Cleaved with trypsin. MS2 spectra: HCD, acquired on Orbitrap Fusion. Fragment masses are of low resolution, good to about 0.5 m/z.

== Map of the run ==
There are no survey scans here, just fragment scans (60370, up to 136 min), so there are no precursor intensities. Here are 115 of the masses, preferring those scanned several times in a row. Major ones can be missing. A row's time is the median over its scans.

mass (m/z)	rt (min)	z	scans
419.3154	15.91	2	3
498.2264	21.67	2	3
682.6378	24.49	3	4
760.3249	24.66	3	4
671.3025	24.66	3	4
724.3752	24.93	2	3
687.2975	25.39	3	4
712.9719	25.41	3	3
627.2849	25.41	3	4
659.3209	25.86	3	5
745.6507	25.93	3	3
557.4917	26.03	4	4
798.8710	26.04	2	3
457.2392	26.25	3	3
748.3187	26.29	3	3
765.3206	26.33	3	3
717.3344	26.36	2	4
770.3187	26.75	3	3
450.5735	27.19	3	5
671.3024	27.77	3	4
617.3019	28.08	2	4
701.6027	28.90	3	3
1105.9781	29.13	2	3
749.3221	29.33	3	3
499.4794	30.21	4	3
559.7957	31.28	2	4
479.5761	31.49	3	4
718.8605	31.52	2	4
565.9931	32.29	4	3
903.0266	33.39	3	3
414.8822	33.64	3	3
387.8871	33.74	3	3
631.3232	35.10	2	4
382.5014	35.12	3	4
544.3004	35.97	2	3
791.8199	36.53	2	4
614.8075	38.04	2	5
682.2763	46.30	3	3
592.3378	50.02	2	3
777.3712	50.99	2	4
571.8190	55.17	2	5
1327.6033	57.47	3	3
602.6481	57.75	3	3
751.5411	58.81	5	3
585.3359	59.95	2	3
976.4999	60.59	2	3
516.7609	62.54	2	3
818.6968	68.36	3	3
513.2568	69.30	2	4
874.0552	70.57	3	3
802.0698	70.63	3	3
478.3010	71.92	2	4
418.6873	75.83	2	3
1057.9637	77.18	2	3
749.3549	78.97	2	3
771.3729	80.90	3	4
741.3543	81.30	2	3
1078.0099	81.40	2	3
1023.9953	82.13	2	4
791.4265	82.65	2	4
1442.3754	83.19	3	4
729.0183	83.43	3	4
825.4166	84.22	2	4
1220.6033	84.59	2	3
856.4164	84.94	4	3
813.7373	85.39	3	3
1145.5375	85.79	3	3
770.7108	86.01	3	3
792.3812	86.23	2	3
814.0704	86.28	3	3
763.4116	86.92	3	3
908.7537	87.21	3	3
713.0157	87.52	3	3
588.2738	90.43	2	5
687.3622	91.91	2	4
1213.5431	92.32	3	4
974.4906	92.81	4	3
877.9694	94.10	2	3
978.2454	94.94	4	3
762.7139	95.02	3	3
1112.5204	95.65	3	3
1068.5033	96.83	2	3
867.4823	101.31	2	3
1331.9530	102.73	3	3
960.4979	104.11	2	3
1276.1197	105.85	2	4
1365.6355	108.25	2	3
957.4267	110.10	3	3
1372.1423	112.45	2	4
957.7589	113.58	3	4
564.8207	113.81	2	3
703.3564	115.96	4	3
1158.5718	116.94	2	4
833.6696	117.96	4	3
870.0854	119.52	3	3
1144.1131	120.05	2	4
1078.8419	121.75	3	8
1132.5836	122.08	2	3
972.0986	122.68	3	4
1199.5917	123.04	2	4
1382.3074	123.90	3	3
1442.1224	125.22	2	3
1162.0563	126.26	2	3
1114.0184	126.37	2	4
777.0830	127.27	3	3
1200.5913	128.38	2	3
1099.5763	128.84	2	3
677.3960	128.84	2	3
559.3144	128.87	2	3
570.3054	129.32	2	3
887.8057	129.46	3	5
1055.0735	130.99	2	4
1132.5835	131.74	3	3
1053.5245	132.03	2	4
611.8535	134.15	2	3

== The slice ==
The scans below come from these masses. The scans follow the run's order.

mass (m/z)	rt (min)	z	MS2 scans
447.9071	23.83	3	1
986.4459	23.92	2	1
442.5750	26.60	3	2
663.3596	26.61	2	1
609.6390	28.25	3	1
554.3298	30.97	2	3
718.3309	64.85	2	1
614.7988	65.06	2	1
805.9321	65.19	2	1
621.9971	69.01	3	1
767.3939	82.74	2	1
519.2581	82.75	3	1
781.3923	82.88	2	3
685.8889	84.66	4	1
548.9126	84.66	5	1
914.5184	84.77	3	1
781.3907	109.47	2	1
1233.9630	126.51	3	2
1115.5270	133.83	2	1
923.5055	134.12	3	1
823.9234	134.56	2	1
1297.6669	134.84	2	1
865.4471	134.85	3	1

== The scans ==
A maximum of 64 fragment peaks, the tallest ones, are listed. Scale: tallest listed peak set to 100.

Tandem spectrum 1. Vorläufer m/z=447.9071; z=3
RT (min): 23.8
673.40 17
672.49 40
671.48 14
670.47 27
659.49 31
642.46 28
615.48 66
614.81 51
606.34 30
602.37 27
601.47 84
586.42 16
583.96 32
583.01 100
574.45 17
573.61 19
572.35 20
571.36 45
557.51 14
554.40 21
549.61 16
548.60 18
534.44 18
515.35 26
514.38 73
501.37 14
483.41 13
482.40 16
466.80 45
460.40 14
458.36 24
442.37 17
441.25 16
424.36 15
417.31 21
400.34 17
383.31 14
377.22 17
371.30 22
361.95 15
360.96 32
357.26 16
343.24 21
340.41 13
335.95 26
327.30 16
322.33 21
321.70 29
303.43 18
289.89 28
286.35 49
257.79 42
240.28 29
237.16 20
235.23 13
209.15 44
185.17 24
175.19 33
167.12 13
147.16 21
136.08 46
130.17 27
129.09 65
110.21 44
Shortlist: {"IGRPM[Oxidation]VASPNQR": 0.99}
Peak labels:
y1 175.19
y4++ 257.79
b5++ 286.35
b3 327.30
b6++ 335.95
b7++ 371.30
y3 417.31
b4 424.36
y4 514.38
y4 13C 515.35
b5-NH3 554.40
b5 571.36
b5 13C 572.35
y10++ 586.42
y5 601.47
y5 13C 602.37
y11++ 614.81
b6 670.47
b6 13C 671.48
y6 672.49
y6 13C 673.40

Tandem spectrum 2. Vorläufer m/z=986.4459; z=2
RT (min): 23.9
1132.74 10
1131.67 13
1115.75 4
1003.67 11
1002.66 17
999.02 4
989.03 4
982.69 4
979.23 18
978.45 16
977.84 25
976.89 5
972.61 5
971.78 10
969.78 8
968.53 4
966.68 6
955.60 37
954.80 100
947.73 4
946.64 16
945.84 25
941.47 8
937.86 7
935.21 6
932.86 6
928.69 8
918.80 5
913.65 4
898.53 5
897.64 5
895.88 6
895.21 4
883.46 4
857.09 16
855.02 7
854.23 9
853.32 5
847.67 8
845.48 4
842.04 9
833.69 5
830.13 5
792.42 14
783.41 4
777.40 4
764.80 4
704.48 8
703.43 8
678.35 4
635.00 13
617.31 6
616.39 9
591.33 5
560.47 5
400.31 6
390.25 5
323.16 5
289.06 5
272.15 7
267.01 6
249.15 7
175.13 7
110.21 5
Shortlist: {"M[Oxidation]IESNIHEGNQSSEQPR": 0.99}
Peak labels:
H immonium 110.21
y1 175.13
b3 390.25
y3 400.31
b5 591.33
y5 616.39
y11++ 635.00
y6 703.43
b6 704.48
b15-H2O++ 842.04
parent-H2O++ 977.84
y9 1002.66
y9 13C 1003.67
y10 1131.67
y10 13C 1132.74

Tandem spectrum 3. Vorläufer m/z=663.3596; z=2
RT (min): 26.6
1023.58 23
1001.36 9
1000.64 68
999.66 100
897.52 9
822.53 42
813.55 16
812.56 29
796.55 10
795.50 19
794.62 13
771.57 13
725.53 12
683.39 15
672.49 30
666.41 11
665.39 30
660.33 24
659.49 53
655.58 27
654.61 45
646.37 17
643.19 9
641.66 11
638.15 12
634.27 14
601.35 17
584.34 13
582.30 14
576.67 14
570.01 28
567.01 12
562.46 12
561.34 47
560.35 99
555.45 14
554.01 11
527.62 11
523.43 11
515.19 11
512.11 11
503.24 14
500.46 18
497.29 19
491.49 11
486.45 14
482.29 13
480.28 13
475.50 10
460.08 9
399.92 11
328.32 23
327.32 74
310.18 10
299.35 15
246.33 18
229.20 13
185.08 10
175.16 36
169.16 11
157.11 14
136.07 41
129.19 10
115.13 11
Relative to scan 1, this peptide measures about 15.99 Da lighter. Shared peaks include that scan's b3, y1, y5 and y6. Moved by the same mass: that scan's b5 to 555.45.
Shortlist: {"IGRPMVASPNQR": 0.99}
Peak labels:
y1-H2O 157.11
y1 175.16
a3 299.35
b3-NH3 310.18
b3 327.32
y4-NH3 497.29
y9++ 500.46
b5 555.45
y5-NH3 584.34
y5 601.35
parent-H2O++ 654.61
y6 672.49
b7 725.53
y7 771.57
b8-H2O 794.62
b8-NH3 795.50
b8-NH3 13C 796.55
b8 812.56
b8 13C 813.55
y9 999.66
y9 13C 1000.64
b10 1023.58

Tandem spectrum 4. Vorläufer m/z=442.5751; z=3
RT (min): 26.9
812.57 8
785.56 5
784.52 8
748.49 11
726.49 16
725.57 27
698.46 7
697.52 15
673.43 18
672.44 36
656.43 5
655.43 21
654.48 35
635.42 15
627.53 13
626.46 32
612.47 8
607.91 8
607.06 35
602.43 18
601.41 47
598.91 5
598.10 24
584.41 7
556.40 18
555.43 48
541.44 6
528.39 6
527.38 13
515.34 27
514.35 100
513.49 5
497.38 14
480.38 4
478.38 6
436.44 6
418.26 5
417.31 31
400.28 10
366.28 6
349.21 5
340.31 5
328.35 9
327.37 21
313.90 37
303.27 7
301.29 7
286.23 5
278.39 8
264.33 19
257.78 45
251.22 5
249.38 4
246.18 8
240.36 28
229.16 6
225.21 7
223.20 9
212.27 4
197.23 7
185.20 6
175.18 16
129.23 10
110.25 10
The same neutral mass as scan 3, at another charge and at about the same time. Shared peaks include scan 3's b3, b5, b7, b8, y1, y5 and y6.
Shortlist: {"IGRPMVASPNQR": 0.99}
Peak labels:
y1 175.18
y4++ 257.78
b5++ 278.39
y2-NH3 286.23
y5++ 301.29
y2 303.27
b3 327.37
y3-NH3 400.28
y3 417.31
y3 13C 418.26
y4-NH3 497.38
y4 514.35
y4 13C 515.34
a5 527.38
b5 555.43
b5 13C 556.40
y5-NH3 584.41
y11-H2O++ 598.10
y5 601.41
y5 13C 602.43
y11++ 607.06
b6 654.48
y6 672.44
y6 13C 673.43
b7 725.57
b7 13C 726.49
b8 812.57

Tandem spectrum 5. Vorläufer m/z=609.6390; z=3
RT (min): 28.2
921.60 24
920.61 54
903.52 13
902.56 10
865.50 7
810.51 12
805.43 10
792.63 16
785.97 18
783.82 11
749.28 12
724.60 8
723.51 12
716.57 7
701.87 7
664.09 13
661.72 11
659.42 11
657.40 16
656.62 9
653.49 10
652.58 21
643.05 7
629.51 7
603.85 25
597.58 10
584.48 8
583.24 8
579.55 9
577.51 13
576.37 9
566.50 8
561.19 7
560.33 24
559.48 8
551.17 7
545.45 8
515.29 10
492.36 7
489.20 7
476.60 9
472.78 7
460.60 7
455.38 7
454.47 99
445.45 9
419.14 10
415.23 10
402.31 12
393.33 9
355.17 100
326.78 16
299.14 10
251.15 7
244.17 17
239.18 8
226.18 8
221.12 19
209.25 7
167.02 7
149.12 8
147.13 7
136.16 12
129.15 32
Shortlist: {"EKFREDDPSAHLASPK": 0.99}
Peak labels:
y1-H2O 129.15
y1 147.13
y2-H2O 226.18
y2 244.17
y6++ 326.78
y4 402.31
y9-H2O++ 445.45
y9++ 454.47
y5 515.29
b10-H2O++ 579.55
parent-H2O+++ 603.85
y6 652.58
y6 13C 653.49
y7 723.51
b13++ 749.28
b14++ 792.63
b6 805.43
y8 810.51
b7-H2O 902.56
b7 920.61
b7 13C 921.60

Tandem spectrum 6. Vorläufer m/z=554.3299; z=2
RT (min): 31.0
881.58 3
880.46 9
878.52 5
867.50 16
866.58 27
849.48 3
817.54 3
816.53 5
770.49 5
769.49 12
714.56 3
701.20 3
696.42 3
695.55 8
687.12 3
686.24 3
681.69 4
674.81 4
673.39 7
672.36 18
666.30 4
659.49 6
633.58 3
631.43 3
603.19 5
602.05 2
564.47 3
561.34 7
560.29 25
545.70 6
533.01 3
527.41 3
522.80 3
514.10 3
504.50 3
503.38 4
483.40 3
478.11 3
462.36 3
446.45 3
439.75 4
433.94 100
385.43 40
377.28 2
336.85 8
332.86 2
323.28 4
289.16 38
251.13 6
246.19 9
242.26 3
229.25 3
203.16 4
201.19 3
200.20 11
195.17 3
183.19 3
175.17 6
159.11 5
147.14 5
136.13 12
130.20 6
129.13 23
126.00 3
Shortlist: {"KIPPPIGTER": 0.95}
Peak labels:
y1 175.17
b2 242.26
y6++ 336.85
y7++ 385.43
y8++ 433.94
y4 462.36
y6 672.36
y6 13C 673.39
y7 769.49
y7 13C 770.49
y8-NH3 849.48
y8 866.58
y8 13C 867.50

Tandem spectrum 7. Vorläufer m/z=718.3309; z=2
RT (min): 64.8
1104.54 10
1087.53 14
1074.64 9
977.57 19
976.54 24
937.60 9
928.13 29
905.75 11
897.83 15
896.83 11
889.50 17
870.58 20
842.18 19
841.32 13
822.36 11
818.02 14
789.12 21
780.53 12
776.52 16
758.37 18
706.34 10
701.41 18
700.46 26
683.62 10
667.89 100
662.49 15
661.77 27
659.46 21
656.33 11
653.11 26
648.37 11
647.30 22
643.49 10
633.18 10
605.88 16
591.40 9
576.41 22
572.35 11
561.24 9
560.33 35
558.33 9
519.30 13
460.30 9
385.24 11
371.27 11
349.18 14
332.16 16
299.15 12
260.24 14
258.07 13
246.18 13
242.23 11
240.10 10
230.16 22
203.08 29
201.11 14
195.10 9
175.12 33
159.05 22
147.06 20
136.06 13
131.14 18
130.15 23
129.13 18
Shortlist: {"MAEQSLEAGHYSL": 0.99}
Peak labels:
Y immonium 136.06
a2 175.12
y2-H2O 201.11
b2 203.08
b3 332.16
b4 460.30
y4 519.30
y5-H2O 558.33
y5 576.41
y6 647.30
y6 13C 648.37
y7-H2O 758.37
y7 776.52
y8 889.50
y9 976.54
y9 13C 977.57
y10-NH3 1087.53
y10 1104.54

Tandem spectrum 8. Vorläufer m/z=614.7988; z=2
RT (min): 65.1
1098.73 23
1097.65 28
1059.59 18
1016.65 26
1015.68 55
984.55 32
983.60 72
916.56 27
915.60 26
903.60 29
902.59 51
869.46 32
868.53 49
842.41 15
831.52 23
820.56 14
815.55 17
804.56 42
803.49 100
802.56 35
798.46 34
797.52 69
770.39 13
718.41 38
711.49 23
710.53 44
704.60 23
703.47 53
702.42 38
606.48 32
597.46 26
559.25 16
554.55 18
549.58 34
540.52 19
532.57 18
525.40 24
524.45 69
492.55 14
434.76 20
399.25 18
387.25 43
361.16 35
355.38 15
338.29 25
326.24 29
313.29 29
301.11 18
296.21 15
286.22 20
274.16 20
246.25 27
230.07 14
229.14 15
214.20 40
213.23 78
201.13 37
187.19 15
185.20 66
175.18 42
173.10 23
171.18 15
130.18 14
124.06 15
Shortlist: {"MNDASWHLVR": 0.99}
Peak labels:
y1 175.18
b2-NH3 229.14
b2 246.25
y2 274.16
b3 361.16
y3 387.25
y6++ 399.25
y7++ 434.76
y8++ 492.55
y4 524.45
y4 13C 525.40
y9++ 549.58
y5 710.53
y5 13C 711.49
y6 797.52
y6 13C 798.46
b7 842.41
y7 868.53
y7 13C 869.46
y8 983.60
y8 13C 984.55
y9 1097.65
y9 13C 1098.73

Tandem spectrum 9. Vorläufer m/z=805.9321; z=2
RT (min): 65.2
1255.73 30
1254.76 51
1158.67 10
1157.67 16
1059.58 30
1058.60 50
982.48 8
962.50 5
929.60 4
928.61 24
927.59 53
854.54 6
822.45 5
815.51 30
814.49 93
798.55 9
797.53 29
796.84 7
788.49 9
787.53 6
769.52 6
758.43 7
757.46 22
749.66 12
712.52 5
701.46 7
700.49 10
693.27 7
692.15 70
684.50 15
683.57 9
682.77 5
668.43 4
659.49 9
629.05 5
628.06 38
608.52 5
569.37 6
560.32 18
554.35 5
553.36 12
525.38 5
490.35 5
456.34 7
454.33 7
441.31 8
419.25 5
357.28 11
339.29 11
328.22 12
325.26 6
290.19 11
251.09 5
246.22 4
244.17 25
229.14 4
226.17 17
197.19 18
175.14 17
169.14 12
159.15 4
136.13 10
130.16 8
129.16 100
Shortlist: {"LDKPVMLGGPLAEDR": 0.99}
Peak labels:
y1 175.14
b2 229.14
y2 290.19
b3-H2O 339.29
b3 357.28
y3 419.25
b4 454.33
y4 490.35
a5 525.38
b5 553.36
b5 13C 554.35
y12++ 628.06
b6 684.50
y13++ 692.15
y6 700.49
y14++ 749.66
y7 757.46
y7 13C 758.43
a7 769.52
y8 814.49
y8 13C 815.51
b8 854.54
y9 927.59
y9 13C 928.61
y10 1058.60
y10 13C 1059.58
y11 1157.67
y11 13C 1158.67
y12 1254.76
y12 13C 1255.73

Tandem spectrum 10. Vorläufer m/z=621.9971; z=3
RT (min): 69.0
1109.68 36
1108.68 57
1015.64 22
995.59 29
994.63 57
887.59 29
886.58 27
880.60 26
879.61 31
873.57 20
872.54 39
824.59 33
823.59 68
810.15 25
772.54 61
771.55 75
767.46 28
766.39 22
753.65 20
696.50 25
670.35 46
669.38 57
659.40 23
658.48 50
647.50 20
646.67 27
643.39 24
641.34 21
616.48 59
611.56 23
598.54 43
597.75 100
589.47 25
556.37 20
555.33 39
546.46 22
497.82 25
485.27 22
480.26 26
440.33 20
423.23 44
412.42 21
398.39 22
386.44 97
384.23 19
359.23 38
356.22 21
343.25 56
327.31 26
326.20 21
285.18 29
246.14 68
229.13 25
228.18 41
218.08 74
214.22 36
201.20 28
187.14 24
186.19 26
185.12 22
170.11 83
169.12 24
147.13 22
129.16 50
Shortlist: {"NMINVALNN[Deamidated]GTLQHPVK": 0.90, "NMINVALNNGTLQ[Deamidated]HPVK": 0.10}
Too few site-determining ions to place the modification firmly.
Peak labels, assuming the first:
y1-H2O 129.16
y1 147.13
a2 218.08
y2-H2O 228.18
b2 or y2 246.14
y3 343.25
b3 359.23
y8++ 440.33
y4 480.26
y9++ 497.82
y11++ 611.56
b6 643.39
y13++ 696.50
y14++ 753.65
y15++ or b15++ 810.15
y8 879.61
y9 994.63
y9 13C 995.59
y10 1108.68
y10 13C 1109.68

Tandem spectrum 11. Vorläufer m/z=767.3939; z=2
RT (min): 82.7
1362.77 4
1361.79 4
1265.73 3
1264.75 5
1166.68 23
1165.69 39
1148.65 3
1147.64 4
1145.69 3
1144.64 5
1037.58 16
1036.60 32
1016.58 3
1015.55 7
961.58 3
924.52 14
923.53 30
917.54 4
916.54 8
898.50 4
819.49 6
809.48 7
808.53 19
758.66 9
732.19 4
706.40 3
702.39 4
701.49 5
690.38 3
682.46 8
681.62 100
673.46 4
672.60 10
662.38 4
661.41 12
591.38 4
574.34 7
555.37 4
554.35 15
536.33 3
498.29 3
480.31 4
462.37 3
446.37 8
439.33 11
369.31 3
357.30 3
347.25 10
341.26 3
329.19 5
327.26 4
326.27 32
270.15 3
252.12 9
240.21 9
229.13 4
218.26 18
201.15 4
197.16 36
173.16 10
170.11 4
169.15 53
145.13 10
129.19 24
Shortlist: {"ATPVELDFSQVEKA": 0.99}
Peak labels:
a2 145.13
b2 173.16
y2-NH3 201.15
y2 218.26
b3-H2O 252.12
b3 270.15
y3-H2O 329.19
a4 341.26
y3 347.25
b4 369.31
y4 446.37
y8++ 462.37
b5-H2O 480.31
b5 498.29
y5 574.34
y6 661.41
y6 13C 662.38
y12-H2O++ 672.60
y12++ 681.62
parent-H2O++ 758.66
y7 808.53
y7 13C 809.48
y8 923.53
y8 13C 924.52
y9 1036.60
y9 13C 1037.58
y10-H2O 1147.64
y10 1165.69
y10 13C 1166.68
y11 1264.75
y11 13C 1265.73
y12 1361.79
y12 13C 1362.77

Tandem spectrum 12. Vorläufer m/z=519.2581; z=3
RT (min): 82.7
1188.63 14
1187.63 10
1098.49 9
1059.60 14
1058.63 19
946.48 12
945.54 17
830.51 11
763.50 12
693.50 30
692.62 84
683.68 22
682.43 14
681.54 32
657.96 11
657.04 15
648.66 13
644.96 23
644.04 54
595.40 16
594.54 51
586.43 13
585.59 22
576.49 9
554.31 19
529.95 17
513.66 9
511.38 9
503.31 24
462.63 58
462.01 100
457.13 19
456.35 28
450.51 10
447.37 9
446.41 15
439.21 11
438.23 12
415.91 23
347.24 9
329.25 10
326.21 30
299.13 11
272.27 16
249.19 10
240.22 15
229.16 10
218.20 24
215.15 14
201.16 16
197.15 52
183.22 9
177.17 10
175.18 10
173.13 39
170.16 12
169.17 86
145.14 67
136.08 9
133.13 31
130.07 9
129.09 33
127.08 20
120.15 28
Shortlist: unknown

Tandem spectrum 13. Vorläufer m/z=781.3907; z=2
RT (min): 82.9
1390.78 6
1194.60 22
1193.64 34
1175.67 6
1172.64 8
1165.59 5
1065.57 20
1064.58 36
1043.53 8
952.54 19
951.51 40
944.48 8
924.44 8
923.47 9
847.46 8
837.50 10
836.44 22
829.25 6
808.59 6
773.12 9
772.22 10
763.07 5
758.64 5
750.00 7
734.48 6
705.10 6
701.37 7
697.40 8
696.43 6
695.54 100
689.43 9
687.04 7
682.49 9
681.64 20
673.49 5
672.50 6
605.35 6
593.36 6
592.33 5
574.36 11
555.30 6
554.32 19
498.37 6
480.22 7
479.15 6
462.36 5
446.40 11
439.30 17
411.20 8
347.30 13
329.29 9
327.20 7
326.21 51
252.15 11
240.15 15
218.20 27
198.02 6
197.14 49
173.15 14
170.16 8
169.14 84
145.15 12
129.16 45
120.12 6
Relative to scan 11, this peptide measures about 27.99 Da heavier. Shared peaks include that scan's b2, b5, y2, y3, y4 and y5. Shifted by that mass: that scan's y6 to 689.43, y7 to 836.44, y8 to 951.51, y9 to 1064.58, y10 to 1193.64.
Shortlist: {"ATPVELDFS[Formyl]QVEKA": 0.90}
Peak labels:
F immonium 120.12
a2 145.15
b2 173.15
y2 218.20
b3-H2O 252.15
y3-H2O 329.29
y3 347.30
y4 446.40
b5-H2O 480.22
b5 498.37
y5 574.36
b6-H2O 593.36
y6-NH3 672.50
y6 689.43
y12++ 695.54
parent-H2O++ 772.22
y7 836.44
y7 13C 837.50
y8 951.51
y8 13C 952.54
y9 1064.58
y9 13C 1065.57
y10-H2O 1175.67
y10 1193.64
y10 13C 1194.60

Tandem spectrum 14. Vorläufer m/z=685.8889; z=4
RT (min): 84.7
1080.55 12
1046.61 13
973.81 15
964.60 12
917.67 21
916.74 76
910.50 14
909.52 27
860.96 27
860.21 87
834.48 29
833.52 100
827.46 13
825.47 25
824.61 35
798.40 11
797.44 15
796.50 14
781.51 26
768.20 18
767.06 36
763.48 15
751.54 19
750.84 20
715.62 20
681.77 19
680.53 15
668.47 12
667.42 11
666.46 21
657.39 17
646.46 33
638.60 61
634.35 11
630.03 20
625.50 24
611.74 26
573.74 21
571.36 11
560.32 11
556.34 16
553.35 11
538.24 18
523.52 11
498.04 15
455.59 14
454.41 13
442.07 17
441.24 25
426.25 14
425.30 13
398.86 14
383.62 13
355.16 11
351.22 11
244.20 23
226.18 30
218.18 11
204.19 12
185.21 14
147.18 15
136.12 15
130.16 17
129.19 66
Shortlist: {"DKPLKDVIIADCGKIEVEKPFAIAK": 0.90}
Peak labels:
y1-H2O 129.19
y1 147.18
y2 218.18
b2-H2O 226.18
b2 244.20
b7++ 398.86
b4 454.41
b8++ 455.59
y6 646.46
parent-H2O++++ 681.77
y13++ 715.62
y14++ 767.06
b7 796.50
y15++ 824.61
y23+++ 833.52
y16++ 860.21
b8 909.52
b8 13C 910.50
y17++ 916.74

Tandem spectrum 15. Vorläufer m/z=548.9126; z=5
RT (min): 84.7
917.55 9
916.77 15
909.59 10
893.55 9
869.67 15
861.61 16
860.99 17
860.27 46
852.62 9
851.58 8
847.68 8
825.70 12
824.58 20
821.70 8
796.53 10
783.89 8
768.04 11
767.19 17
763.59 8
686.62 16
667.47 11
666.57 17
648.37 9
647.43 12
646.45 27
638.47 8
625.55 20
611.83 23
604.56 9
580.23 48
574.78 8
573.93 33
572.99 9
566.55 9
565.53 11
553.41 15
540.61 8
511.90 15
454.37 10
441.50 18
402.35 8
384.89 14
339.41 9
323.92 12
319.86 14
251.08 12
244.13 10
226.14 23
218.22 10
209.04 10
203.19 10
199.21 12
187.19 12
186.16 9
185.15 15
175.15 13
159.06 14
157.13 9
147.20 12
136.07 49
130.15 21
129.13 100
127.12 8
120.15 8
Same neutral mass as scan 14, in a different charge state and at about the same time. Recurring here: that scan's b8, y1, y2, y6, y14++, y15++, y16++ and y17++.
Shortlist: {"DKPLKDVIIADCGKIEVEKPFAIAK": 0.90}
Peak labels:
F immonium 120.15
y1-H2O 129.13
y1 147.20
y2 218.22
b2-H2O 226.14
b2 244.13
y4 402.35
b4 454.37
b9++ or y14+++ 511.90
y16+++ 573.93
b16+++ 580.23
y6 646.45
y6 13C 647.43
y14++ 767.19
b7 796.53
y15++ 824.58
y16++ 860.27
b8 909.59
y17++ 916.77

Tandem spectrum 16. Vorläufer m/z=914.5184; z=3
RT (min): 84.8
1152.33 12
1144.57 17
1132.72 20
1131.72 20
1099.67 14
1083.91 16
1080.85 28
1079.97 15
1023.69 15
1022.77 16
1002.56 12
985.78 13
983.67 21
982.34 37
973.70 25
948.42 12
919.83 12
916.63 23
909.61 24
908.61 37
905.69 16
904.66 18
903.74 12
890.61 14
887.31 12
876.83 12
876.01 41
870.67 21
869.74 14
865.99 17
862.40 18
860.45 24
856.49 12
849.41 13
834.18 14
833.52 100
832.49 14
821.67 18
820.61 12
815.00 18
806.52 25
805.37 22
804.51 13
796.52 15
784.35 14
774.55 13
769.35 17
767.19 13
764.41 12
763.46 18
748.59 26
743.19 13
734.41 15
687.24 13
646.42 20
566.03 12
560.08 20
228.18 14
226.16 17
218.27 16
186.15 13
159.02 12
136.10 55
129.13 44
Shortlist: {"DKPLKDVIIADCGKIEVEKPFAIAK as its M+1 isotope": 0.90}
Peak labels:
y1-H2O 129.13
y2 218.27
b2-H2O 226.16
y6 646.42
y12++ 687.24
y21+++ 763.46
y14++ 767.19
y7 774.55
b7 796.52
b15++ 805.37
y23+++ 833.52
y24+++ 876.01
y8 903.74
parent-H2O+++ 908.61
y17++ 916.63
b17++ 919.83
y9 1002.56
b9 or y19++ 1022.77
y10 1131.72
y21++ 1144.57

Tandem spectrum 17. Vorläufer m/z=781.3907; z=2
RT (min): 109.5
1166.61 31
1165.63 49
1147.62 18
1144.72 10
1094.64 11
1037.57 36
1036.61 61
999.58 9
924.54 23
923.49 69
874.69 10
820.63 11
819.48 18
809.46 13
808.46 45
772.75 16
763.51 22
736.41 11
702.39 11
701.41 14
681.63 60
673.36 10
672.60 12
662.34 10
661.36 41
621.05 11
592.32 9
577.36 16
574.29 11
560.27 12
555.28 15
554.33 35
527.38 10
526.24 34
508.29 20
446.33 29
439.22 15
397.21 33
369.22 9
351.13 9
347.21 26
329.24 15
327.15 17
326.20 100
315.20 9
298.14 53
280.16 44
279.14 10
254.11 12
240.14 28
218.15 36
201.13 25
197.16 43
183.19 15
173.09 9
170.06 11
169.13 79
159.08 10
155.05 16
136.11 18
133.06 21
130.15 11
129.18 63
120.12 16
Same precursor as scan 13, but 27 min later. A modification may sit on another residue here, which would move the fragments between the two sites. Shared peaks include scan 13's y2, y3, y4 and y5.
Shortlist: {"[Formyl]-ATPVELDFSQVEKA": 0.60, "AT[Formyl]PVELDFSQVEKA": 0.25}
Too few site-determining ions to place the modification firmly.
Peak labels, assuming the first:
F immonium 120.12
a2 173.09
b2-H2O 183.19
b2 201.13
y2 218.15
b3-H2O 280.16
b3 298.14
y3-H2O 329.24
y3 347.21
a4 369.22
b4 397.21
y4 446.33
b5-H2O 508.29
b5 526.24
b5 13C 527.38
y5 574.29
y6 661.36
y6 13C 662.34
y12++ 681.63
b7-H2O 736.41
y7 808.46
y7 13C 809.46
y8 923.49
y8 13C 924.54
y9 1036.61
y9 13C 1037.57
y10-H2O 1147.62
y10 1165.63
y10 13C 1166.61

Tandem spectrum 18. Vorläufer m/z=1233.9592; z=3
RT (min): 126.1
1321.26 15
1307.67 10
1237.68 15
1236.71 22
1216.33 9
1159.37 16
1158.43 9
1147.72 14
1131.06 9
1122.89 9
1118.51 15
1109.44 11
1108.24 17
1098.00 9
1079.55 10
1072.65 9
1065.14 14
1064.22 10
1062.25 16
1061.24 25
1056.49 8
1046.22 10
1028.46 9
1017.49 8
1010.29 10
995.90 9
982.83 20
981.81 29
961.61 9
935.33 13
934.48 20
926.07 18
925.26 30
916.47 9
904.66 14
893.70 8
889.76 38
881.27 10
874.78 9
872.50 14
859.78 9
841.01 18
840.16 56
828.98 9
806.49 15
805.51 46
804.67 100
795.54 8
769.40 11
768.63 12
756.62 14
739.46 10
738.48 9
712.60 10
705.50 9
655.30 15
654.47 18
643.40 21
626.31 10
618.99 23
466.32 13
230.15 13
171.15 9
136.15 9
Shortlist: {"TPPLGPQDQPDYLNAAVALETSLAPEELLNHTQR as its M+1 isotope": 0.65, "TPPLGPQDQPDYLN[Deamidated]AAVALETSLAPEELLNHTQR": 0.20}
Peak labels, assuming the first:
Y immonium 136.15
a2 171.15
b5 466.32
y10++ 618.99
y11++ 654.47
y6 768.63
b15++ or y14++ 804.67
b16++ 840.16
b17++ 889.76
b18++ 925.26
b9 934.48
b9 13C 935.33
y17++ 961.61
b19++ 981.81
b20++ 1046.22
y10 1236.71
y10 13C 1237.68
y11 1307.67

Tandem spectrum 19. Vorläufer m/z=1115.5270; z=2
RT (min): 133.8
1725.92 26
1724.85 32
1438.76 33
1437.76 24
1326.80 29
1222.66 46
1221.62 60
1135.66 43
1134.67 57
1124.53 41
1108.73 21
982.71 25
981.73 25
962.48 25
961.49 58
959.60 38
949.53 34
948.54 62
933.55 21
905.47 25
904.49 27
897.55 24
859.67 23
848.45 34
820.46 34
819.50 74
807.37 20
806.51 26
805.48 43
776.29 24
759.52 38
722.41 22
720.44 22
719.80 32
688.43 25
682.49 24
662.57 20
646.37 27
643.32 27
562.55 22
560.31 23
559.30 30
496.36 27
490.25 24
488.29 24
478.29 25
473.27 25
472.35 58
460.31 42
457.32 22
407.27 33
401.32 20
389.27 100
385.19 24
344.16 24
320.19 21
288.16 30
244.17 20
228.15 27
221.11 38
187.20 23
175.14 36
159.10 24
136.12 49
Shortlist: {"YGVSVTDACISWEMTDALLR": 0.90}
Peak labels:
W immonium 159.10
y1 175.14
b2 221.11
y2 288.16
b3 320.19
b4-H2O 389.27
y3 401.32
b4 407.27
y4 472.35
y4 13C 473.27
a5 478.29
b5-H2O 488.29
y6 688.43
y12++ 719.80
b7 722.41
y7 819.50
y7 13C 820.46
y8 948.54
y8 13C 949.53
y9 1134.67
y9 13C 1135.66
y10 1221.62
y10 13C 1222.66
y12 1437.76
y15 1724.85
y15 13C 1725.92

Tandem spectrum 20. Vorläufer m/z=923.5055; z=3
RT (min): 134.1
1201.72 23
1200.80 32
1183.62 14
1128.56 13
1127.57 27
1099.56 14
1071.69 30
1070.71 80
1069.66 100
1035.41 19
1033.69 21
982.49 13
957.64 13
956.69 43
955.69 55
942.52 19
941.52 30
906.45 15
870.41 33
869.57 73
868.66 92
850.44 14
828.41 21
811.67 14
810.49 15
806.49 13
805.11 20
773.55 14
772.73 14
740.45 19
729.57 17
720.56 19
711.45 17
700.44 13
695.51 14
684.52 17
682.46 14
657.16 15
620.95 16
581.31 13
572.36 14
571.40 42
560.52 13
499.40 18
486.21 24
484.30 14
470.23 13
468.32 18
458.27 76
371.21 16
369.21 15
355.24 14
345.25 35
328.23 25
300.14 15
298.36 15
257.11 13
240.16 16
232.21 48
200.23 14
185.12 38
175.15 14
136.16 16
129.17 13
Shortlist: {"VIDGTLTQLGELAQQMNSPSLIIIGR as its M+1 isotope": 0.80}
Peak labels:
y1 175.15
a2 185.12
y2 232.21
a3 or b6++ 300.14
b3 328.23
y3 345.25
y4 458.27
b5-H2O 468.32
b5 486.21
y5 571.40
y5 13C 572.36
b6-H2O 581.31
b7-H2O 682.46
y6 684.52
b7 700.44
b14-H2O++ 711.45
b8-H2O 810.49
b8 828.41
y8 868.66
b9 941.52
b9 13C 942.52
y9 955.69
y9 13C 956.69
b20-H2O++ 1033.69
y10 1069.66
y10 13C 1070.71
b21++ or a11 1099.56
b11 1127.57
b11 13C 1128.56
y11 1200.80
y11 13C 1201.72

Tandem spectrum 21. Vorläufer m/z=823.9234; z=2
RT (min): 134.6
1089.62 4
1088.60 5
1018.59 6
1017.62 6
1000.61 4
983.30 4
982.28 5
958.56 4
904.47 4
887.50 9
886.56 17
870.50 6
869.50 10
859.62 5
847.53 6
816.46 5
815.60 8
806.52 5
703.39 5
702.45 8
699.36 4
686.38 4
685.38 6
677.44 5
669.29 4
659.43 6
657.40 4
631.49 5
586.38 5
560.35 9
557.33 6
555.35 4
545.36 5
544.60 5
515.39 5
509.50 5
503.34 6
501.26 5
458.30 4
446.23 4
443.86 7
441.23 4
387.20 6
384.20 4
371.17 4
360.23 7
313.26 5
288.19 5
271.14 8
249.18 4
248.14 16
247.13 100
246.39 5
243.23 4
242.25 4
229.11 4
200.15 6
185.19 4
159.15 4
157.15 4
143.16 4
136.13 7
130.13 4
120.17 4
Shortlist: {"ALQQNFLAMAAQLPM": 0.99}
Peak labels:
F immonium 120.17
a2 157.15
b2 185.19
y2 247.13
b3 313.26
y3 360.23
b4 441.23
b5 555.35
b6-NH3 685.38
b6 702.45
b8-NH3 869.50
b8-NH3 13C 870.50
b8 886.56
b8 13C 887.50
b9-NH3 1000.61
b9 1017.62
b10 1088.60
b10 13C 1089.62

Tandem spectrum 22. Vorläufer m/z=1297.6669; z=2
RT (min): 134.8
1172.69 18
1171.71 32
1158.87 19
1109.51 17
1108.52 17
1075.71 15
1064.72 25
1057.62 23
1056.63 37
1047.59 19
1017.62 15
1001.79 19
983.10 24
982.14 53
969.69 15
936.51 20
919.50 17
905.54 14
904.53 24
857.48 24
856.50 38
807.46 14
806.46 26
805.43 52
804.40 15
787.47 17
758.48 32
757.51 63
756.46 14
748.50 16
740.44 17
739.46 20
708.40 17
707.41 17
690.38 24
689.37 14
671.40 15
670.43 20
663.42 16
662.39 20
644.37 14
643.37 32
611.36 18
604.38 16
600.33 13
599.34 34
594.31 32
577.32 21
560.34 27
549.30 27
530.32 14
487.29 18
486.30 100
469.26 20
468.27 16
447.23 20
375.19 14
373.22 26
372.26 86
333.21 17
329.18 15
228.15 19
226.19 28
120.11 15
Shortlist: {"FGQNFLNDQFVIDSIVSAINPQK": 0.99}
Peak labels:
b3 333.21
y3 372.26
y3 13C 373.22
b4 447.23
y4-H2O 468.27
y4-NH3 469.26
y4 486.30
y4 13C 487.29
b5-NH3 or y11-H2O++ 577.32
b5 594.31
y5 599.34
y5 13C 600.33
y6 670.43
b6-H2O 689.37
b6-NH3 690.38
b6 707.41
y7-H2O 739.46
y7 757.51
y7 13C 758.48
b7-NH3 804.40
y8 856.50
y8 13C 857.48
b8-NH3 919.50
b8 936.51
y9 969.69
y10 1056.63
y10 13C 1057.62
y11 1171.71
y11 13C 1172.69

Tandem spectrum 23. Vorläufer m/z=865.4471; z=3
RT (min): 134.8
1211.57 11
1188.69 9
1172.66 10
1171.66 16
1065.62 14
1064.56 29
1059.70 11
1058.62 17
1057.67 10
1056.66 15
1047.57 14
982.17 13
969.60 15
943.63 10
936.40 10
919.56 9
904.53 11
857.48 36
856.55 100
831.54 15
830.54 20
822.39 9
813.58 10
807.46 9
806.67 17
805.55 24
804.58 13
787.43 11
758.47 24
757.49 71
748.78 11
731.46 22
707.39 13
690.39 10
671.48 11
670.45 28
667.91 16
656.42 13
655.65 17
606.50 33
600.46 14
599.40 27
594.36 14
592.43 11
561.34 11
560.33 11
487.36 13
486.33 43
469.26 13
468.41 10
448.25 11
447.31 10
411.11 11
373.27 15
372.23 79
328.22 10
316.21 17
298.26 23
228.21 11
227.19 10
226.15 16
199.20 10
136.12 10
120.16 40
Same neutral mass as scan 22, in a different charge state and at about the same time. Recurring here: scan 22's y4, y5, y6, y7, y8, y9, y10 and y11.
Shortlist: {"FGQNFLNDQFVIDSIVSAINPQK": 0.99}
Peak labels:
F immonium 120.16
b3-NH3 316.21
y3 372.23
y3 13C 373.27
b4 447.31
y4-NH3 469.26
y4 486.33
y4 13C 487.36
b5 594.36
y5 599.40
y5 13C 600.46
b10++ 606.50
y6 670.45
y6 13C 671.48
b6-NH3 690.39
b6 707.39
y7 757.49
y7 13C 758.47
b14-H2O++ 804.58
b14++ 813.58
y8 856.55
y8 13C 857.48
b16++ 919.56
b8 936.40
y9 969.60
y10 1056.66
y10 13C 1057.67
b9 1064.56
b9 13C 1065.62
y11 1171.66
y11 13C 1172.66
b10 1211.57

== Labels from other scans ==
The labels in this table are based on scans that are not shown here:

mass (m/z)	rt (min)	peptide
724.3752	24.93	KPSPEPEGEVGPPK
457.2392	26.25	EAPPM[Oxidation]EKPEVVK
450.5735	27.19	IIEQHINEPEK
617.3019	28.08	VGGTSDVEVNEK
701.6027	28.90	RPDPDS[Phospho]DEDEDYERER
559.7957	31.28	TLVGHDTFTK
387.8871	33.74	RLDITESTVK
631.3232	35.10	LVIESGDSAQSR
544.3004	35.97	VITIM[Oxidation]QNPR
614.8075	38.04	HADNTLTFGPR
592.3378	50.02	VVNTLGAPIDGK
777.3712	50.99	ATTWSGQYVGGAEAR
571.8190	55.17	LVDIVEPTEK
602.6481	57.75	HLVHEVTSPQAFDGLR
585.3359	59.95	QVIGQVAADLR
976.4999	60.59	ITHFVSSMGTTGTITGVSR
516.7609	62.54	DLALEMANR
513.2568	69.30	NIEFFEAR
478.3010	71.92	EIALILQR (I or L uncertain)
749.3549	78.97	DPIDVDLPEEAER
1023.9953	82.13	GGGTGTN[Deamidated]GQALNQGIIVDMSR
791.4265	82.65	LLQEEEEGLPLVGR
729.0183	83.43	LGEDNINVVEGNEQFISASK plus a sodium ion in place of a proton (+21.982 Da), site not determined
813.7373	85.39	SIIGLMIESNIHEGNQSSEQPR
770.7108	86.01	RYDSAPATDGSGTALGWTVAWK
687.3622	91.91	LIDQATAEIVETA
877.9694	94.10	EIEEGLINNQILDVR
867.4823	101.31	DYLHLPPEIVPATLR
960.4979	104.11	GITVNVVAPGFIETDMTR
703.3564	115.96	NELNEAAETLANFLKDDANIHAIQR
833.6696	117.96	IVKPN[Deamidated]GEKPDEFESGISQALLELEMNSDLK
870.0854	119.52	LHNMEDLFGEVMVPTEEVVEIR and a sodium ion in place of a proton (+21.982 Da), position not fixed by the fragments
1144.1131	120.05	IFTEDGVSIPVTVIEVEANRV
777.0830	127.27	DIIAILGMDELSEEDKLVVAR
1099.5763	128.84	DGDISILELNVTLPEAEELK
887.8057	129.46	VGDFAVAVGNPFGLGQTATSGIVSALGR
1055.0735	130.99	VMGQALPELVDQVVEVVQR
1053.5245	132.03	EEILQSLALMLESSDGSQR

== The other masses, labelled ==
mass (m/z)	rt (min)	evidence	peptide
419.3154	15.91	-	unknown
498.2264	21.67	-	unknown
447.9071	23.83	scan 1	IGRPM[Oxidation]VASPNQR
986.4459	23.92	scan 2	M[Oxidation]IESNIHEGNQSSEQPR
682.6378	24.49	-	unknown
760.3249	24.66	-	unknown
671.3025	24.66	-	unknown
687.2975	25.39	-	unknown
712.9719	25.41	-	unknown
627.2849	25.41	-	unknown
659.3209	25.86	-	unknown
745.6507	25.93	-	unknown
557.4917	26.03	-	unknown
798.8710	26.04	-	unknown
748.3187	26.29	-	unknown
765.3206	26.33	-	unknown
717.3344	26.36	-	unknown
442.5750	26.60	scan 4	IGRPMVASPNQR
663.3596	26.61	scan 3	IGRPMVASPNQR
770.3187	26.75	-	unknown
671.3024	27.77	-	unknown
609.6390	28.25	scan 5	EKFREDDPSAHLASPK
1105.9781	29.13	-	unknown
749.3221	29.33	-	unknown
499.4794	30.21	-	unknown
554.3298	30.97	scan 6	KIPPPIGTER
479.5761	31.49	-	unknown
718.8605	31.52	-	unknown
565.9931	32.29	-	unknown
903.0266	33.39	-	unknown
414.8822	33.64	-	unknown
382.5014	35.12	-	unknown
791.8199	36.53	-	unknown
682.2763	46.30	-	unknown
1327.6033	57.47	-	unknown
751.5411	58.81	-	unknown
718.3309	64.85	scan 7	MAEQSLEAGHYSL
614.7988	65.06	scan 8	MNDASWHLVR
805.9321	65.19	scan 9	LDKPVMLGGPLAEDR
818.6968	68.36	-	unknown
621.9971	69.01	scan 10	NMINVALNN[Deamidated]GTLQHPVK (site uncertain)
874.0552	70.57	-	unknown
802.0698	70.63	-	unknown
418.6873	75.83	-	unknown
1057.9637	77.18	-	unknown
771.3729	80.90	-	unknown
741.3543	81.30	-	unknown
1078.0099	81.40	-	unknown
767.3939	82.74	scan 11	ATPVELDFSQVEKA
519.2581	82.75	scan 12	unknown
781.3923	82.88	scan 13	ATPVELDFS[Formyl]QVEKA
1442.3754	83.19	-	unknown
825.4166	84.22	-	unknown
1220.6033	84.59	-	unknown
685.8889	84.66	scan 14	DKPLKDVIIADCGKIEVEKPFAIAK
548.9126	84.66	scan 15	DKPLKDVIIADCGKIEVEKPFAIAK
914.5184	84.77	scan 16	DKPLKDVIIADCGKIEVEKPFAIAK as its M+1 isotope
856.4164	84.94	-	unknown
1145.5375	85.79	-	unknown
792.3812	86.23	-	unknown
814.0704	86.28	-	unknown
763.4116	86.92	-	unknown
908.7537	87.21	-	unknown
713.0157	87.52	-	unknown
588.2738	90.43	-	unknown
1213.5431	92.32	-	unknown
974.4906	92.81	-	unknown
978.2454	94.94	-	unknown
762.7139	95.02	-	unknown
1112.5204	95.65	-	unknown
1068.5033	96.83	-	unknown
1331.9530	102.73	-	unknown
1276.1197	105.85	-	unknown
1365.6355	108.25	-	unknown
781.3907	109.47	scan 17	[Formyl]-ATPVELDFSQVEKA (site uncertain)
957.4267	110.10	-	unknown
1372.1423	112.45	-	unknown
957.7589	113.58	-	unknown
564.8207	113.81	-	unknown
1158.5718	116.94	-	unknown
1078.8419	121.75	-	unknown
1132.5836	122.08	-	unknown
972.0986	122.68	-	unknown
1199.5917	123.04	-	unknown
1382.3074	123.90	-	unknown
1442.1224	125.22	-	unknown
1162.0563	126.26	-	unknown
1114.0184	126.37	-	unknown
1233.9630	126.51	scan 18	TPPLGPQDQPDYLNAAVALETSLAPEELLNHTQR as its M+1 isotope (modification uncertain)
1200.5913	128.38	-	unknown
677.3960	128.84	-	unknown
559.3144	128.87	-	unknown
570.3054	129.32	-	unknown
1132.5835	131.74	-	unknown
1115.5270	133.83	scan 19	YGVSVTDACISWEMTDALLR
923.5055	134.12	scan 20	VIDGTLTQLGELAQQMNSPSLIIIGR as its M+1 isotope (uncertain)
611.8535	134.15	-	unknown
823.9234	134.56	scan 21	ALQQNFLAMAAQLPM
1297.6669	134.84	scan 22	FGQNFLNDQFVIDSIVSAINPQK
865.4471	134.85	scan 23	FGQNFLNDQFVIDSIVSAINPQK